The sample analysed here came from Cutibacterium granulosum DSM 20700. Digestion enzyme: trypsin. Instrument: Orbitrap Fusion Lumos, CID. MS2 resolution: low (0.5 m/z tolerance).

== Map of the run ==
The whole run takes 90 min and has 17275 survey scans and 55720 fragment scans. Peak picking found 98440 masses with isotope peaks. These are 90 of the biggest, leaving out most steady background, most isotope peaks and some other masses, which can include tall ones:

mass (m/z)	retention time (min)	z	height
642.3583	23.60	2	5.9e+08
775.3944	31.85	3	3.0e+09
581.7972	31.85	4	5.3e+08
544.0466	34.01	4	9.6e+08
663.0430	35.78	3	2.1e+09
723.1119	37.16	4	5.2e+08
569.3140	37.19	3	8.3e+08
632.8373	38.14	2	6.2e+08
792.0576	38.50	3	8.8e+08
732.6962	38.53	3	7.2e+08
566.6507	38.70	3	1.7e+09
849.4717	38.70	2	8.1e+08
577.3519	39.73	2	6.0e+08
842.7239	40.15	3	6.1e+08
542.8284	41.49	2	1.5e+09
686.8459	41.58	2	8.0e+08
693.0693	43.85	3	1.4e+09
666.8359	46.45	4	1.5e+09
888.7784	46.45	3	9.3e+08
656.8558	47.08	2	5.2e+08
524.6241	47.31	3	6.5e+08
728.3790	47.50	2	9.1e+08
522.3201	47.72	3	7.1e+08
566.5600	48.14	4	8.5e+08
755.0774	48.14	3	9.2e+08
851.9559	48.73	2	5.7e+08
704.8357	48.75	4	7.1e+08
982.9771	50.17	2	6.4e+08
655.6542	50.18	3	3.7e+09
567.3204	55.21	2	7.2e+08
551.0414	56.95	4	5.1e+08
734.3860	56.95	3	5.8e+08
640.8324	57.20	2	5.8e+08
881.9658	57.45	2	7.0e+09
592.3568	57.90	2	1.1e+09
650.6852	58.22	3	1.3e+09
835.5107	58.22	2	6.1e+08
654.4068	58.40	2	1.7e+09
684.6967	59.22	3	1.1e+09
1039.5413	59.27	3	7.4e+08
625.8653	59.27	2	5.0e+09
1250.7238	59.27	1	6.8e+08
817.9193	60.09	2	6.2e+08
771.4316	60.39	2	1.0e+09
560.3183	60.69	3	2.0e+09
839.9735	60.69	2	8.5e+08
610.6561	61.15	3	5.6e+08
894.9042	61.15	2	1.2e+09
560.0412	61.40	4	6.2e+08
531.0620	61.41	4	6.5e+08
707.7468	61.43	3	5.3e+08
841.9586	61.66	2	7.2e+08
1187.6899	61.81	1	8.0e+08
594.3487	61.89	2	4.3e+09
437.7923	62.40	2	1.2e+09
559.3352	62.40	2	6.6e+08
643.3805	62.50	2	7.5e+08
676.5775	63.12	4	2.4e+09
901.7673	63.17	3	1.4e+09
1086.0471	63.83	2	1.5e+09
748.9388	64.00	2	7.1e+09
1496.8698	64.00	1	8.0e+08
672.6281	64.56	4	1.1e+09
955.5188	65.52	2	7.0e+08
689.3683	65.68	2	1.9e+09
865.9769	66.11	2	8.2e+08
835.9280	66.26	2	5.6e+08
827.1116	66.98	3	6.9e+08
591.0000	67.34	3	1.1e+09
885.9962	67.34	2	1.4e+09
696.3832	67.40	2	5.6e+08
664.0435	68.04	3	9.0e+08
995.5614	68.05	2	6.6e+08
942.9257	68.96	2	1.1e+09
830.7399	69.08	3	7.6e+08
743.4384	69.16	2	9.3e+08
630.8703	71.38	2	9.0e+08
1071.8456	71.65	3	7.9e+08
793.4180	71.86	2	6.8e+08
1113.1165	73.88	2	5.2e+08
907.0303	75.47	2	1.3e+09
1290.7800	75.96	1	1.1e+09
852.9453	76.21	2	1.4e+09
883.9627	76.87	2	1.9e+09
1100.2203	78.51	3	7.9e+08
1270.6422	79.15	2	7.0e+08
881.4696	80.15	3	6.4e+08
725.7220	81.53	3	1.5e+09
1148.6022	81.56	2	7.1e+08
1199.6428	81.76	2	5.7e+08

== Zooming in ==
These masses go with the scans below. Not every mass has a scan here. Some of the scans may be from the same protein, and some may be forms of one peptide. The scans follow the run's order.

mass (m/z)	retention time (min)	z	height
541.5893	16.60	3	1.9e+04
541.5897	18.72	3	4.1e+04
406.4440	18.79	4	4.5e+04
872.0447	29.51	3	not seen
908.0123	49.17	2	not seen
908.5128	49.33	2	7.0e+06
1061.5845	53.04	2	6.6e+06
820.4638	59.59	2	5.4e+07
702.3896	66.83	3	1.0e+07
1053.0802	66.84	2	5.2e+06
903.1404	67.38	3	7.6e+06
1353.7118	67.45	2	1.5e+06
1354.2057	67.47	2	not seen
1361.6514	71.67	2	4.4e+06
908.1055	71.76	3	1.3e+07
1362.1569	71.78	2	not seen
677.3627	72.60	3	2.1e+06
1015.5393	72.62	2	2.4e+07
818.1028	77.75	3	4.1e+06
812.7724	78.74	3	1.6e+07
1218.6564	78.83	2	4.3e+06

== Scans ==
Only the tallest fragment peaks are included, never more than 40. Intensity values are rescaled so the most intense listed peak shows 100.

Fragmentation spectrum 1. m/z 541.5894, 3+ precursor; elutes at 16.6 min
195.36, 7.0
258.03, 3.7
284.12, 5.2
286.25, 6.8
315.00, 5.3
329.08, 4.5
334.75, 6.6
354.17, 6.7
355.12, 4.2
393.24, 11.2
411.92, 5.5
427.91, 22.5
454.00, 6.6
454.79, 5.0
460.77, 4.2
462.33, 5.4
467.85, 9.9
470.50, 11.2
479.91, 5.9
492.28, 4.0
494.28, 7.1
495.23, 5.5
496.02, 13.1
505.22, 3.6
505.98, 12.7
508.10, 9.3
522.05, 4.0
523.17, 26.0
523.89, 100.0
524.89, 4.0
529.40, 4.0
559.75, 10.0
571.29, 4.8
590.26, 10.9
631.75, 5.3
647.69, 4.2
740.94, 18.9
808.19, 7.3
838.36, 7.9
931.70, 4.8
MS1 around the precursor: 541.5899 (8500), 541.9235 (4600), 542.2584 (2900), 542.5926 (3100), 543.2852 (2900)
Peptide candidates:
  AADADAHADLTTHGTR (90%)
Source protein: Tetrapyrrole methylase, putative precorrin-3 methylase, CbiF (H641_08797, U1GEG9)
Annotation: y14²⁺ 740.94, y7²⁺ 393.24, y4 470.50, y11²⁺ 590.26, b9 838.36, y5²⁺ 286.25, y5 571.29, b4 329.08

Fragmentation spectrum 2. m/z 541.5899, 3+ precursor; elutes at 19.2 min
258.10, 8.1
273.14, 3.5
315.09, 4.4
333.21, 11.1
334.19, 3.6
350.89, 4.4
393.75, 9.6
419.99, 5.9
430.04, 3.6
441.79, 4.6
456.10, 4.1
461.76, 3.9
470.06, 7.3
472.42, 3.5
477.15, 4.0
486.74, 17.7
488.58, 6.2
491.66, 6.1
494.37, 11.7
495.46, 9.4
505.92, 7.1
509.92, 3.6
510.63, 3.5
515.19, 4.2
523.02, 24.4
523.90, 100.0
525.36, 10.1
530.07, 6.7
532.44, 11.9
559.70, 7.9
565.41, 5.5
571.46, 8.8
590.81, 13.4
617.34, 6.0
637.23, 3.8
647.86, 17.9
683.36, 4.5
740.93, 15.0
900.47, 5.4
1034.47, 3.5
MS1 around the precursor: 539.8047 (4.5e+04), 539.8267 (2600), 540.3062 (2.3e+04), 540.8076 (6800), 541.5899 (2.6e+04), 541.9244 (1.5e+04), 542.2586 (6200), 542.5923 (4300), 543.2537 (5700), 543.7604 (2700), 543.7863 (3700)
Peptide candidates:
  AADADAHADLTTHGTR (99%)
Source protein: Tetrapyrrole methylase, putative precorrin-3 methylase, CbiF (H641_08797, U1GEG9)
Annotation: y12²⁺ 647.86, y9²⁺ 486.74, y14²⁺ 740.93, y14³⁺ 494.37, y3 333.21, y5 571.46, b3 258.10, y8 900.47, y8-H2O²⁺ 441.79, y13²⁺ 683.36, y3-H2O 315.09, b6 515.19, b11-H2O 1034.47

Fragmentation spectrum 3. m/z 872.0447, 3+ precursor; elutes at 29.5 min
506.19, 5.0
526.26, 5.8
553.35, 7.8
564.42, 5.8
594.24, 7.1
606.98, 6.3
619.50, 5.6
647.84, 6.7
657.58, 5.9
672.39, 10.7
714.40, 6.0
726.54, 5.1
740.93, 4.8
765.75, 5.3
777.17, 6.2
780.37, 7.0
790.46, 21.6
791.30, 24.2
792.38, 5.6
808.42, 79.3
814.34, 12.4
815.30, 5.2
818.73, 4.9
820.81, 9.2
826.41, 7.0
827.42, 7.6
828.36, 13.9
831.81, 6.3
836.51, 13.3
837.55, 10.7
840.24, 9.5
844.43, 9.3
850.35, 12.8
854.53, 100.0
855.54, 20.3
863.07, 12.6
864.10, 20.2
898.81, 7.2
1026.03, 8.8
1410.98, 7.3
Peptide candidates: not identified

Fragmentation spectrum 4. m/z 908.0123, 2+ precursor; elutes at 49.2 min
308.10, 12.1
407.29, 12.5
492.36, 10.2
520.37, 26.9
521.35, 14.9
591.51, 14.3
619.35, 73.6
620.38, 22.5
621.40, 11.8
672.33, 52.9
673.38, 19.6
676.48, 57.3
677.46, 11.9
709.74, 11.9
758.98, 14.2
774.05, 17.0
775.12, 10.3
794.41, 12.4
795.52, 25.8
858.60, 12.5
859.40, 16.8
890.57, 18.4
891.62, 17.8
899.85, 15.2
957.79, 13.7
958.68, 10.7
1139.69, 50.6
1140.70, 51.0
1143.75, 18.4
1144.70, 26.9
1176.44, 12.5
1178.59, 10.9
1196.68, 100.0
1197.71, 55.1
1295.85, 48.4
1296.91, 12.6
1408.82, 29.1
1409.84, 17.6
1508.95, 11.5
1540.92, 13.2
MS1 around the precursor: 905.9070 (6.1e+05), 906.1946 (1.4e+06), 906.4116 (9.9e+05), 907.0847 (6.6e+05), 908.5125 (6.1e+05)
Peptide candidates:
  HAVVLVGPALADGPIETR (90%)
Source protein: Tetrapyrrole methylase, putative precorrin-3 methylase, CbiF (H641_08797, U1GEG9)
Annotation: y12 1196.68, b6 619.35, b7 676.48, y12 isotope 1197.71, y6 672.33, y11 1139.69, y13 1295.85, y14 1408.82, b5 520.37, b6 isotope 620.38, y6 isotope 673.38, b12 1143.75, y14 isotope 1409.84, a6 591.51, b10 957.79, y13 isotope 1296.91, b4 407.29, y8 858.60, b3 308.10, b7 isotope 677.46, y12-H2O 1178.59, b10 isotope 958.68, a5 492.36

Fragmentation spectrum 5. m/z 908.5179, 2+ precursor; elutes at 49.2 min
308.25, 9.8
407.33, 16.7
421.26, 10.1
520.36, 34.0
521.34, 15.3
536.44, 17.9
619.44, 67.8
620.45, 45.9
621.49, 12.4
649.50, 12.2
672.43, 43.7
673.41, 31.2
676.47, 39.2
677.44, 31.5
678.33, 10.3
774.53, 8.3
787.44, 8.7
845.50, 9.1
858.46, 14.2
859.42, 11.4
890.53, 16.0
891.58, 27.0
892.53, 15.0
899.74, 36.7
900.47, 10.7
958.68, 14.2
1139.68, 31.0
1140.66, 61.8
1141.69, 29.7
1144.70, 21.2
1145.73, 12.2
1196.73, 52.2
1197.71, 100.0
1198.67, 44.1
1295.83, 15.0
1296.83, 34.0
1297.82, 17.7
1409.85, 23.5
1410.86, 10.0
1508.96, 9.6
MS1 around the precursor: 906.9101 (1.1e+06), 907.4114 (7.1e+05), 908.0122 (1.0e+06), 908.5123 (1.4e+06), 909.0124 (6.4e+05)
Peptide candidates:
  HAVVLVGPALADGPIETR as its M+1 isotope (99%)
Source protein: Tetrapyrrole methylase, putative precorrin-3 methylase, CbiF (H641_08797, U1GEG9)
Annotation: b6 619.44, y12 1196.73, y6 672.43, b7 676.47, b5 520.36, y11 1139.68, b14 1297.82, b4 407.33, b5 isotope 521.34, y13 1295.83, y8 858.46, b14²⁺ 649.50, b3 308.25, y7 787.44

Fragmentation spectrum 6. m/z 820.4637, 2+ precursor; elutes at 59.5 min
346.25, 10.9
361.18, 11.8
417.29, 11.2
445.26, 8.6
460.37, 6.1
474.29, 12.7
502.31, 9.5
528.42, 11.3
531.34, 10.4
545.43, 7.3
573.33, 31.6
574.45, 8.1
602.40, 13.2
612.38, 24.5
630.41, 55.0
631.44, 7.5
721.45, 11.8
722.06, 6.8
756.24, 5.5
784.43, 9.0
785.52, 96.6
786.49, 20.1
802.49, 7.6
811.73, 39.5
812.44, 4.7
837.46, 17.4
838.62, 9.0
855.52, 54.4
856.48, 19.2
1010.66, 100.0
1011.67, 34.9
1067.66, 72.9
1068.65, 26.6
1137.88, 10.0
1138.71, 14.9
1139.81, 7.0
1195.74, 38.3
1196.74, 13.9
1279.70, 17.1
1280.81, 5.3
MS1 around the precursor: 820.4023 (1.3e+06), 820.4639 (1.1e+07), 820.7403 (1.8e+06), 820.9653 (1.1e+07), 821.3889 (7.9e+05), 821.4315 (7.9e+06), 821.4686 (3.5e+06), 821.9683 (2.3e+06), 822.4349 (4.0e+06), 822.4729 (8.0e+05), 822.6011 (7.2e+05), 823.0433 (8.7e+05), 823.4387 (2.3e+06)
Peptide candidates:
  VVFVGAGPGAPDLVSVR (99%)
Source protein: Tetrapyrrole methylase, putative precorrin-3 methylase, CbiF (H641_08797, U1GEG9)
Annotation: y10 1010.66, y7 785.52, y11 1067.66, b7 630.41, b10 855.52, prec-H2O²⁺ 811.73, y13 1195.74, y10 isotope 1011.67, y5 or b6 573.33, y11 isotope 1068.65, b7-H2O 612.38, y7 isotope 786.49, b10-H2O 837.46, b14 1279.70, y12 1138.71, y13 isotope 1196.74, a7 602.40, a5 474.29, y3 361.18, y15²⁺ 721.45, a4 417.29, b3 346.25, b5 502.31, b10-H2O isotope 838.62, b9 784.43, b4 445.26, b7 isotope 631.44, a6 545.43, y12 isotope 1139.81, y4 460.37, b14 isotope 1280.81

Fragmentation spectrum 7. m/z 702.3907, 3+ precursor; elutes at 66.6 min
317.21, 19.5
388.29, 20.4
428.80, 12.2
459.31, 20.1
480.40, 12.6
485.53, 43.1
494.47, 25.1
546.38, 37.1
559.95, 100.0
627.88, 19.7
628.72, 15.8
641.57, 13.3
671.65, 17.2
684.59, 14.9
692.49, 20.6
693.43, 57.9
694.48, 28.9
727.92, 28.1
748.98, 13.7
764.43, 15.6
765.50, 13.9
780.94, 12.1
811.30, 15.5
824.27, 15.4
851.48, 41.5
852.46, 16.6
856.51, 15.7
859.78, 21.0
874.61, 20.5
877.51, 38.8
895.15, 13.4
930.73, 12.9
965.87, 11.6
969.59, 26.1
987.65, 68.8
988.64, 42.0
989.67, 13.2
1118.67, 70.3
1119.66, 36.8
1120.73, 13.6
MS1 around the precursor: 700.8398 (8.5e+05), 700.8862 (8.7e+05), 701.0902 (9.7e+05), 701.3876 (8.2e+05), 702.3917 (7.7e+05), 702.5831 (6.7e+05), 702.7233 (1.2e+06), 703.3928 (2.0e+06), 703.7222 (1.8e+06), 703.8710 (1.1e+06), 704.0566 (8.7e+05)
Peptide candidates:
  RIGIGFETIPGISAFSAAAAR (99%)
Source protein: Tetrapyrrole methylase, putative precorrin-3 methylase, CbiF (H641_08797, U1GEG9)
Annotation: y12²⁺ 559.95, y12 1118.67, b9 987.65, y7 693.43, b9 isotope 988.64, y9 851.48, y6 546.38, y12 isotope 1119.66, y7 isotope 694.48, b9-H2O 969.59, b9²⁺ 494.47, b17²⁺ 859.78, b8 874.61, y4 388.29, y5 459.31, b12²⁺ 627.88, y3 317.21, b13²⁺ 671.65, y9 isotope 852.46, b8-H2O 856.51, y8 764.43, b16²⁺ 824.27, b18²⁺ 895.15, b19²⁺ 930.73, b5-NH3 480.40

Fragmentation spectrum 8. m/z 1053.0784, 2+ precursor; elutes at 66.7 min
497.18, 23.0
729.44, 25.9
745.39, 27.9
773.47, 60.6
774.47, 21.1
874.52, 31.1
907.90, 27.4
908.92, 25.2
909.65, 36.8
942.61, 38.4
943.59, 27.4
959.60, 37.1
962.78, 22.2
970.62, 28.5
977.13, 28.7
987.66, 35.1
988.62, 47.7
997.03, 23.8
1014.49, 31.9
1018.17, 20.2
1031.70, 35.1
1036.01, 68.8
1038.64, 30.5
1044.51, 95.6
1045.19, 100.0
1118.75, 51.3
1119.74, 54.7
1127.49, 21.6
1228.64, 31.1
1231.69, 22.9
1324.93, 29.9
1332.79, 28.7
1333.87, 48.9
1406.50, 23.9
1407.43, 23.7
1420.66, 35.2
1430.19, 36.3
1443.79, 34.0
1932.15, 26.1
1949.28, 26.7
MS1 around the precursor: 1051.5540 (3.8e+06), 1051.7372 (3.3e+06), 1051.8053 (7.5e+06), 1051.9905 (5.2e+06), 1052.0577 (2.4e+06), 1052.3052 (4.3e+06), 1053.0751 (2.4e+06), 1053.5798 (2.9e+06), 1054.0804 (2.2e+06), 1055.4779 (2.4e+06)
The same neutral mass as scan 7, at another charge and at about the same time. Recurring here: scan 7's b8, b9 and y12.
Peptide candidates:
  RIGIGFETIPGISAFSAAAAR (90%)
Source protein: Tetrapyrrole methylase, putative precorrin-3 methylase, CbiF (H641_08797, U1GEG9)
Annotation: prec-H2O²⁺ 1044.51, b7 773.47, y12 1118.75, a9 959.60, b9 987.66, b8 874.52, b13-NH3 1324.93, y14 1332.79, b9-NH3 970.62, a7 745.39, y20 1949.28, y20-NH3 1932.15, b5 497.18, y13 1231.69, b7 isotope 774.47

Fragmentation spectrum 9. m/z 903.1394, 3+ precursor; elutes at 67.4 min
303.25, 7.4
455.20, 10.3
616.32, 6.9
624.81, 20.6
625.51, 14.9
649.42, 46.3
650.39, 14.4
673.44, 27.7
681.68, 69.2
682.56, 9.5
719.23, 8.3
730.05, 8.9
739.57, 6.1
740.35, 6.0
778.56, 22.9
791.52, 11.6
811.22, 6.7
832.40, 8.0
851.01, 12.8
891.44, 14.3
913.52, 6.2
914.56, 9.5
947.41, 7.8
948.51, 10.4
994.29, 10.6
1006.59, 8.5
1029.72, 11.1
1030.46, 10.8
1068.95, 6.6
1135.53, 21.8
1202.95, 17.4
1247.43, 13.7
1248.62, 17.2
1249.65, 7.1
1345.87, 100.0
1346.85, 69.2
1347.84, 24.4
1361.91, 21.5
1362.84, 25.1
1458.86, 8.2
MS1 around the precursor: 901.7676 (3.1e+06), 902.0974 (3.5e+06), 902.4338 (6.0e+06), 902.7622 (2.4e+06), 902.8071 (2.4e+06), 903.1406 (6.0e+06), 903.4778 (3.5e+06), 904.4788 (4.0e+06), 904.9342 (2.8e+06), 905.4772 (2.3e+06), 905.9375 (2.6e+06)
Peptide candidates:
  HKPDAELIDSAAIPLEDLEPLYTR as its M+1 isotope (90%)
Source protein: Tetrapyrrole methylase, putative precorrin-3 methylase, CbiF (H641_08797, U1GEG9)
Annotation: y11 1345.87, b13²⁺ 681.68, y11 isotope 1346.85, y5 649.42, y11²⁺ 673.44, y6 778.56, y9 1135.53, b13 1361.91, b12²⁺ or y10²⁺ 624.81, y10 or b12 1248.62, y5 isotope 650.39, y7 891.44, b16²⁺ 851.01, b7 791.52, b19²⁺ 1029.72, y12²⁺ or b14²⁺ 730.05, y8 1006.59, b20³⁺ 719.23, y12 or b14 1458.86, b22³⁺ 811.22, b20-H2O²⁺ 1068.95

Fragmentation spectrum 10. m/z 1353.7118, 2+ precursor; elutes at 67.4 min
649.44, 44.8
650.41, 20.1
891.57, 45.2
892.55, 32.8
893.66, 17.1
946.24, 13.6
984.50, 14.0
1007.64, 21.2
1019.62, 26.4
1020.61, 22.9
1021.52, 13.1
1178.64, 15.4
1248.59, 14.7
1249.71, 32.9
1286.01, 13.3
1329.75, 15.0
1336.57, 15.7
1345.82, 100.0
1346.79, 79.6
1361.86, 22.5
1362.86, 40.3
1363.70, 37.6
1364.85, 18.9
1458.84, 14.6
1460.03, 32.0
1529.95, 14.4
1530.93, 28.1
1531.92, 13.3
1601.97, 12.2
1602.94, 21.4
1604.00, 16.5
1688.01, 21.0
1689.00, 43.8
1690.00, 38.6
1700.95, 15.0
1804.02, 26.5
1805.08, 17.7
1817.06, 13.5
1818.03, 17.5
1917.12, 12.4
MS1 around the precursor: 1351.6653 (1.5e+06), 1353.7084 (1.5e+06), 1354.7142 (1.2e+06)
Peptide candidates:
  HKPDAELIDSAAIPLEDLEPLYTR (90%)
Source protein: Tetrapyrrole methylase, putative precorrin-3 methylase, CbiF (H641_08797, U1GEG9)
Annotation: y11 1345.82, y11 isotope 1346.79, y7 891.57, y5 649.44, y7 isotope 892.55, b9 1019.62, b13 1361.86, y15 1688.01, b16 1700.95, y10 or b12 1248.59, y12 or b14 1458.84, y13 1529.95

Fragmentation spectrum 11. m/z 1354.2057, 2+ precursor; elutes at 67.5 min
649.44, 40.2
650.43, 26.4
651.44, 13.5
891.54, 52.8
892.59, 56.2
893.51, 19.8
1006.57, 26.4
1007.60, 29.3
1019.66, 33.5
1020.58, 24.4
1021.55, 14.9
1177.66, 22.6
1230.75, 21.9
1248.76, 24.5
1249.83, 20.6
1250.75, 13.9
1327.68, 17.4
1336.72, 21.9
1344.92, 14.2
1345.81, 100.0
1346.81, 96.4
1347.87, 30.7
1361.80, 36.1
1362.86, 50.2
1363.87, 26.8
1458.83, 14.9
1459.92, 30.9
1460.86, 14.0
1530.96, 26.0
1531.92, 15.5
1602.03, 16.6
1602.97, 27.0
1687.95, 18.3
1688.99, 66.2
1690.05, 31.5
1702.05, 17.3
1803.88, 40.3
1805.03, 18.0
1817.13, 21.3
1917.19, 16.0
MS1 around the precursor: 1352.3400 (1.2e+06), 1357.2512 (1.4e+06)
Peptide candidates:
  HKPDAELIDSAAIPLEDLEPLYTR as its M+1 isotope (90%)
Source protein: Tetrapyrrole methylase, putative precorrin-3 methylase, CbiF (H641_08797, U1GEG9)
Annotation: y11 1345.81, y11 isotope 1346.81, y7 891.54, y5 649.44, b13 1361.80, b9 1019.66, y8 1006.57, y10 1248.76, b9 isotope 1020.58, b11 1177.66, y10-H2O or b12-H2O 1230.75, y10 isotope 1249.83, y15 1687.95, y11-H2O 1327.68, y12 or b14 1458.83, prec-H2O²⁺ 1344.92

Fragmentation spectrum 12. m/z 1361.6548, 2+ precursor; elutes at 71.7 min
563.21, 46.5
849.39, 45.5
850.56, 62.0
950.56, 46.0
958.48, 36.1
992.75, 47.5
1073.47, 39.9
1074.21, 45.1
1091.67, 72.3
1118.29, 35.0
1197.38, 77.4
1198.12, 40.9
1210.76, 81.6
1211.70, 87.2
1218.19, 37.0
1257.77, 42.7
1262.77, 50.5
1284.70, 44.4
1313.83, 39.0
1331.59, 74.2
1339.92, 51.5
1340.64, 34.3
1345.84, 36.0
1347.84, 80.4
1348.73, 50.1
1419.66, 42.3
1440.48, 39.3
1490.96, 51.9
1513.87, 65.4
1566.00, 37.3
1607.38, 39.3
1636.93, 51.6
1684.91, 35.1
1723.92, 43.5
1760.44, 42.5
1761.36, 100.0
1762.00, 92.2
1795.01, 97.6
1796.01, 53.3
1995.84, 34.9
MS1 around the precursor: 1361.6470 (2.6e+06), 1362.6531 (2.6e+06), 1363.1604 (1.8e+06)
Peptide candidates:
  TPMPDGETVASFAAHGATMAVYLSAAR (90%)
Source protein: Tetrapyrrole methylase, putative precorrin-3 methylase, CbiF (H641_08797, U1GEG9)
Annotation: y18 1795.01, y12 1210.76, y13 1347.84, y24²⁺ 1197.38, y8 850.56, y18 isotope 1796.01, y16 1636.93, y25²⁺ 1262.77, y13 isotope 1348.73, y17 1723.92

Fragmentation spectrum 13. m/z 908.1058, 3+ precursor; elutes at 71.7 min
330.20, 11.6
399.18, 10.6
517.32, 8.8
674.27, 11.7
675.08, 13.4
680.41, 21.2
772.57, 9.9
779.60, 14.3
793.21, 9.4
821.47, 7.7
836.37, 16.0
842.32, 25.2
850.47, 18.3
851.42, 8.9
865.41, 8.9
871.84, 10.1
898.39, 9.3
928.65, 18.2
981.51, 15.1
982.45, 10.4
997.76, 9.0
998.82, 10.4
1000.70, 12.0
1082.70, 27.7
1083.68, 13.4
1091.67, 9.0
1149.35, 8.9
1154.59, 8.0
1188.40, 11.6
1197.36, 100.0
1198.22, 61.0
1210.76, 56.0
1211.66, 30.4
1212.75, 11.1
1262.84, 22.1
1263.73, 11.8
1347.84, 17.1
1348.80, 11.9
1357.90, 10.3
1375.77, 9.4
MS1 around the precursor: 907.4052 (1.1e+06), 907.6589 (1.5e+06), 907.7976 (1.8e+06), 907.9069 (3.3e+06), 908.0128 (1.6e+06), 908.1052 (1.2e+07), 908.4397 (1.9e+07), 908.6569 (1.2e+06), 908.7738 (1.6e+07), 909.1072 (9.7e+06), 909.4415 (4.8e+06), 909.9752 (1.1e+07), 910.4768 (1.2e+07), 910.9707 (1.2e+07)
The same neutral mass as scan 12, in a different charge state and at about the same time. The peaks in common include that scan's y8, y12, y13, y24²⁺ and y25²⁺.
Peptide candidates:
  TPMPDGETVASFAAHGATMAVYLSAAR (90%)
Source protein: Tetrapyrrole methylase, putative precorrin-3 methylase, CbiF (H641_08797, U1GEG9)
Annotation: y24²⁺ 1197.36, y12 1210.76, y12 isotope 1211.66, y10 1082.70, y25³⁺ 842.32, y25²⁺ 1262.84, y6 680.41, y8 850.47, b9 928.65, y13 1347.84, y9 or b10-H2O 981.51, y7 779.60, y10 isotope 1083.68, y13 isotope 1348.80, y13²⁺ 674.27, b3 330.20, y24-H2O²⁺ 1188.40, b18²⁺ 871.84, b14 1375.77, y18²⁺ 898.39, y8 isotope 851.42, y5 517.32

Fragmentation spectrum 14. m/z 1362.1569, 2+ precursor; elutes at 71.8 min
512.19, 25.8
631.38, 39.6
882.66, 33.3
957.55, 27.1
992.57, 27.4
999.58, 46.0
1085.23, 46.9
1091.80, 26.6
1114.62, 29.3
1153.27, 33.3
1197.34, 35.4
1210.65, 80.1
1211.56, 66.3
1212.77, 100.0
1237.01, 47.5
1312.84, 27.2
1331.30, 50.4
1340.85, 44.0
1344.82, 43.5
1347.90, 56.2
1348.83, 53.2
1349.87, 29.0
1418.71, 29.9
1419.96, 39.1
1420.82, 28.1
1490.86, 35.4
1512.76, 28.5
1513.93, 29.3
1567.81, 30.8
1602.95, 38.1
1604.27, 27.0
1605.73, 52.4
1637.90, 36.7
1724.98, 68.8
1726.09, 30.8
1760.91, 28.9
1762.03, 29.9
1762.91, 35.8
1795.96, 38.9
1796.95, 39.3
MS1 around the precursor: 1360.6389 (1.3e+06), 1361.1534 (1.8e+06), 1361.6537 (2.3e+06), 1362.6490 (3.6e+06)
Peptide candidates:
  TPMPDGETVASFAAHGATMAVYLSAAR as its M+1 isotope (60%)
Source protein: Tetrapyrrole methylase, putative precorrin-3 methylase, CbiF (H641_08797, U1GEG9), if the peptide is right
Annotation: y12 1210.65, y12 isotope 1211.56, y13 1347.90, y13 isotope 1348.83, b10 999.58, y24²⁺ 1197.34, y14 1418.71, b15 isotope 1513.93, b15 1512.76

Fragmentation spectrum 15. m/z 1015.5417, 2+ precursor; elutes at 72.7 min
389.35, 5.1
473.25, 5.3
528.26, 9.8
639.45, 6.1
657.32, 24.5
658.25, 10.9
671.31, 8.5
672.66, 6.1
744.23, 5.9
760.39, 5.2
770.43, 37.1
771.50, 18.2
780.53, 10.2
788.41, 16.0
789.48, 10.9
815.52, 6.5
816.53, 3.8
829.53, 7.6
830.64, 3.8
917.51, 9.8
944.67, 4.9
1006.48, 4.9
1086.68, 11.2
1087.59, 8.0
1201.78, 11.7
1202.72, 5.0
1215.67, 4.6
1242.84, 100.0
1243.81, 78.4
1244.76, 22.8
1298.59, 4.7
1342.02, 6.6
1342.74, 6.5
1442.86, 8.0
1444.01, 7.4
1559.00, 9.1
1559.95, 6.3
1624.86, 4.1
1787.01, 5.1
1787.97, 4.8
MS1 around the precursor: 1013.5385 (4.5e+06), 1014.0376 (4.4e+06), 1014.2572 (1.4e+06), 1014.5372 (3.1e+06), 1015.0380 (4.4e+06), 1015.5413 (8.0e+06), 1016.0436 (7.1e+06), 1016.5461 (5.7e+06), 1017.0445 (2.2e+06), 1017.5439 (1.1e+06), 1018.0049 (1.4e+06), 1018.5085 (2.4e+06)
Peptide candidates:
  MDVEITVPEVSQSLILTR (90%)
Source protein: Tetrapyrrole methylase, putative precorrin-3 methylase, CbiF (H641_08797, U1GEG9)
Annotation: y11 1242.84, y11 isotope 1243.81, b7-H2O 770.43, b7-H2O isotope 771.50, b7 788.41, y8 917.51, b6-H2O 671.31, y13 1442.86, y13 isotope 1444.01, y12 1342.02, a7 760.39, y3 389.35, prec-H2O²⁺ 1006.48, b15-NH3 1624.86

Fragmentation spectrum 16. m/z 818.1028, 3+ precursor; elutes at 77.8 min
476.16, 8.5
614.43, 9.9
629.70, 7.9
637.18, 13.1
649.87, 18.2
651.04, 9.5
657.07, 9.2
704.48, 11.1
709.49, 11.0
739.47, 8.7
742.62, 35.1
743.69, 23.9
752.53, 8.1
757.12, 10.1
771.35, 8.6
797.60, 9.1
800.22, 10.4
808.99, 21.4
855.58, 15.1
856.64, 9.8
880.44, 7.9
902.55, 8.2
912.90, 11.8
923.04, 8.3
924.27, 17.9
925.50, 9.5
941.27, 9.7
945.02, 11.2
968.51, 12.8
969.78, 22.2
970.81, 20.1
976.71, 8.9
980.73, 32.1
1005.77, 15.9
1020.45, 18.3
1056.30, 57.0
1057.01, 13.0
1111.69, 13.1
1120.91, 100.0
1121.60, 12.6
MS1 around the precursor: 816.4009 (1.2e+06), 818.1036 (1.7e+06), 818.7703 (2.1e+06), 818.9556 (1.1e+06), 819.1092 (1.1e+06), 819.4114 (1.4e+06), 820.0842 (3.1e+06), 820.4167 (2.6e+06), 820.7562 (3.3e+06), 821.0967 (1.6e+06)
Peptide candidates:
  VIETADIIIWASSLVHPDM(ox)VAR (99%)
Source protein: Tetrapyrrole methylase, putative precorrin-3 methylase, CbiF (H641_08797, U1GEG9)
Annotation: y20²⁺ 1120.91, y19²⁺ 1056.30, b7 742.62, b18²⁺ 980.73, y12²⁺ 649.87, y18²⁺ 1005.77, b8 855.58, b9 968.51, y16²⁺ 912.90, y6 704.48, b14²⁺ 757.12, y11²⁺ 614.43, b8 isotope 856.64, b12²⁺ 657.07, b15-H2O²⁺ 797.60, b6 629.70

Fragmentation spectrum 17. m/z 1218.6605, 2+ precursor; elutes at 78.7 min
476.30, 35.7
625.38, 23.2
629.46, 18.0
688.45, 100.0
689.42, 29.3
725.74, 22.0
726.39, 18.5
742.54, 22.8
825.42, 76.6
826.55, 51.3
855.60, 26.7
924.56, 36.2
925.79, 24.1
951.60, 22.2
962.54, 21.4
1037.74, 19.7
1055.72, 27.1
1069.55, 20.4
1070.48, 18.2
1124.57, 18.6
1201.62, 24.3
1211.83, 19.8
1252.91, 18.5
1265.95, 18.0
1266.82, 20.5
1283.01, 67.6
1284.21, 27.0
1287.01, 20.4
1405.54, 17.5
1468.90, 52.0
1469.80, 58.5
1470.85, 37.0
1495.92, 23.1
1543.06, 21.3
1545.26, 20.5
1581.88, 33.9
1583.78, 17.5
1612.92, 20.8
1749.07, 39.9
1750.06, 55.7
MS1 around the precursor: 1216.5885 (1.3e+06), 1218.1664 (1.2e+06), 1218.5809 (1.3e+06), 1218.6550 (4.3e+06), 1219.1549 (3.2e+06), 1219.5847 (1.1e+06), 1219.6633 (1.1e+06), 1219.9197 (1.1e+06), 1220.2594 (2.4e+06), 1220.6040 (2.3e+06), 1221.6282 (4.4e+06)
Relative to scan 16, the neutral mass is about 15.98 Da lighter. The peaks in common include scan 16's b6, b7 and b8. Shifted by that mass: that scan's y6 to 688.45.
Peptide candidates:
  VIETADIIIWASSLVHPDMVAR (90%)
Source protein: Tetrapyrrole methylase, putative precorrin-3 methylase, CbiF (H641_08797, U1GEG9)
Annotation: y6 688.45, y7 825.42, y13 isotope 1469.80, y13 1468.90, y7 isotope 826.55, b16 1749.07, y8 924.56, y4 476.30, y14 1581.88, y6 isotope 689.42, b8 855.60, b7 742.54, b9-NH3 951.60, y11 1211.83, y9 1037.74, y10 1124.57, b6 629.46

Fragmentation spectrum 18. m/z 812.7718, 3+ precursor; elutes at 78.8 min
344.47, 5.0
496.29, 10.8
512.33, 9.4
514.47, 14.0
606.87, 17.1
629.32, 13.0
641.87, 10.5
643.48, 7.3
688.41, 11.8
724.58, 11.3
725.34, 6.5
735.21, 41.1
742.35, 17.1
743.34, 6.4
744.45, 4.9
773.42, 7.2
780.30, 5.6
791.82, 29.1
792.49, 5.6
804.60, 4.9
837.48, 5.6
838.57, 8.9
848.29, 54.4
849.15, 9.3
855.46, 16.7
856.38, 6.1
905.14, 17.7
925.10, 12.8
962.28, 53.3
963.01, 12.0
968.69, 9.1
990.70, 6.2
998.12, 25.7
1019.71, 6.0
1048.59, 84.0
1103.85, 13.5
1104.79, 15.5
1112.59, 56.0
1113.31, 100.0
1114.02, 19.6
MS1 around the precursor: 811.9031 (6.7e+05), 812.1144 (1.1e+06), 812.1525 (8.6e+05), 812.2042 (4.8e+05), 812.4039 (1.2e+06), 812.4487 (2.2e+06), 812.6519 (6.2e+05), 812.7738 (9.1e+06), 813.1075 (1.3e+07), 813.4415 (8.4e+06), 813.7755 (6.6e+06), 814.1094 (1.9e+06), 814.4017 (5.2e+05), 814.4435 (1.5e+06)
The same neutral mass as scan 17, in a different charge state and at about the same time. Shared peaks include that scan's b6, b7, b8 and y6.
Peptide candidates:
  VIETADIIIWASSLVHPDMVAR (90%)
Source protein: Tetrapyrrole methylase, putative precorrin-3 methylase, CbiF (H641_08797, U1GEG9)
Annotation: y20²⁺ 1112.59, y15²⁺ 848.29, y17²⁺ 962.28, y13²⁺ 735.21, y14²⁺ 791.82, b7 742.35, b8 855.46, b5 514.47, b6 629.32, y6 688.41, b5-H2O 496.29, y12²⁺ or y17³⁺ 641.87, b9 968.69, b7 isotope 743.34, b8 isotope 856.38, y9-H2O 1019.71, b8-H2O 837.48

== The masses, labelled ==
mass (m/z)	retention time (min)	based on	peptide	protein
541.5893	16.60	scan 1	AADADAHADLTTHGTR	Tetrapyrrole methylase, putative precorrin-3 methylase, CbiF (U1GEG9)
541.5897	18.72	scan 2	AADADAHADLTTHGTR	Tetrapyrrole methylase, putative precorrin-3 methylase, CbiF (U1GEG9)
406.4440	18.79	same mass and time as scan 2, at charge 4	AADADAHADLTTHGTR	Tetrapyrrole methylase, putative precorrin-3 methylase, CbiF (U1GEG9)
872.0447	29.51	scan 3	not assigned	-
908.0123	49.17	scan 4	HAVVLVGPALADGPIETR	Tetrapyrrole methylase, putative precorrin-3 methylase, CbiF (U1GEG9)
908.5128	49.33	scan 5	HAVVLVGPALADGPIETR as its M+1 isotope	Tetrapyrrole methylase, putative precorrin-3 methylase, CbiF (U1GEG9)
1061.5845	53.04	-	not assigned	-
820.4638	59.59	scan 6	VVFVGAGPGAPDLVSVR	Tetrapyrrole methylase, putative precorrin-3 methylase, CbiF (U1GEG9)
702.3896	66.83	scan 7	RIGIGFETIPGISAFSAAAAR	Tetrapyrrole methylase, putative precorrin-3 methylase, CbiF (U1GEG9)
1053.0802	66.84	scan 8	RIGIGFETIPGISAFSAAAAR	Tetrapyrrole methylase, putative precorrin-3 methylase, CbiF (U1GEG9)
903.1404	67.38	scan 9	HKPDAELIDSAAIPLEDLEPLYTR as its M+1 isotope	Tetrapyrrole methylase, putative precorrin-3 methylase, CbiF (U1GEG9)
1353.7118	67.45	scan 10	HKPDAELIDSAAIPLEDLEPLYTR	Tetrapyrrole methylase, putative precorrin-3 methylase, CbiF (U1GEG9)
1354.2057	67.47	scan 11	HKPDAELIDSAAIPLEDLEPLYTR as its M+1 isotope	Tetrapyrrole methylase, putative precorrin-3 methylase, CbiF (U1GEG9)
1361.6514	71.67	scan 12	TPMPDGETVASFAAHGATMAVYLSAAR	Tetrapyrrole methylase, putative precorrin-3 methylase, CbiF (U1GEG9)
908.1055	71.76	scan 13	TPMPDGETVASFAAHGATMAVYLSAAR	Tetrapyrrole methylase, putative precorrin-3 methylase, CbiF (U1GEG9)
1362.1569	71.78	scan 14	TPMPDGETVASFAAHGATMAVYLSAAR as its M+1 isotope (uncertain)	Tetrapyrrole methylase, putative precorrin-3 methylase, CbiF (U1GEG9), if the peptide is right
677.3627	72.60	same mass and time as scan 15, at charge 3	MDVEITVPEVSQSLILTR	Tetrapyrrole methylase, putative precorrin-3 methylase, CbiF (U1GEG9)
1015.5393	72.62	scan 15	MDVEITVPEVSQSLILTR	Tetrapyrrole methylase, putative precorrin-3 methylase, CbiF (U1GEG9)
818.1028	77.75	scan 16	VIETADIIIWASSLVHPDM(ox)VAR	Tetrapyrrole methylase, putative precorrin-3 methylase, CbiF (U1GEG9)
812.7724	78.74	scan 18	VIETADIIIWASSLVHPDMVAR	Tetrapyrrole methylase, putative precorrin-3 methylase, CbiF (U1GEG9)
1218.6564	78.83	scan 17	VIETADIIIWASSLVHPDMVAR	Tetrapyrrole methylase, putative precorrin-3 methylase, CbiF (U1GEG9)

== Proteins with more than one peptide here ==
- Scans 1, 2, 4, 5, 6, 7, 8, 9, 10, 11, 12, 13, 15, 16, 17 and 18: 8 peptides of Tetrapyrrole methylase, putative precorrin-3 methylase, CbiF (H641_08797, U1GEG9). These scans cover residues 80-96, 100-145, 176-214, 220-246, 298-315 and 329-344 of its 359 residues. Scan 14 may belong here too.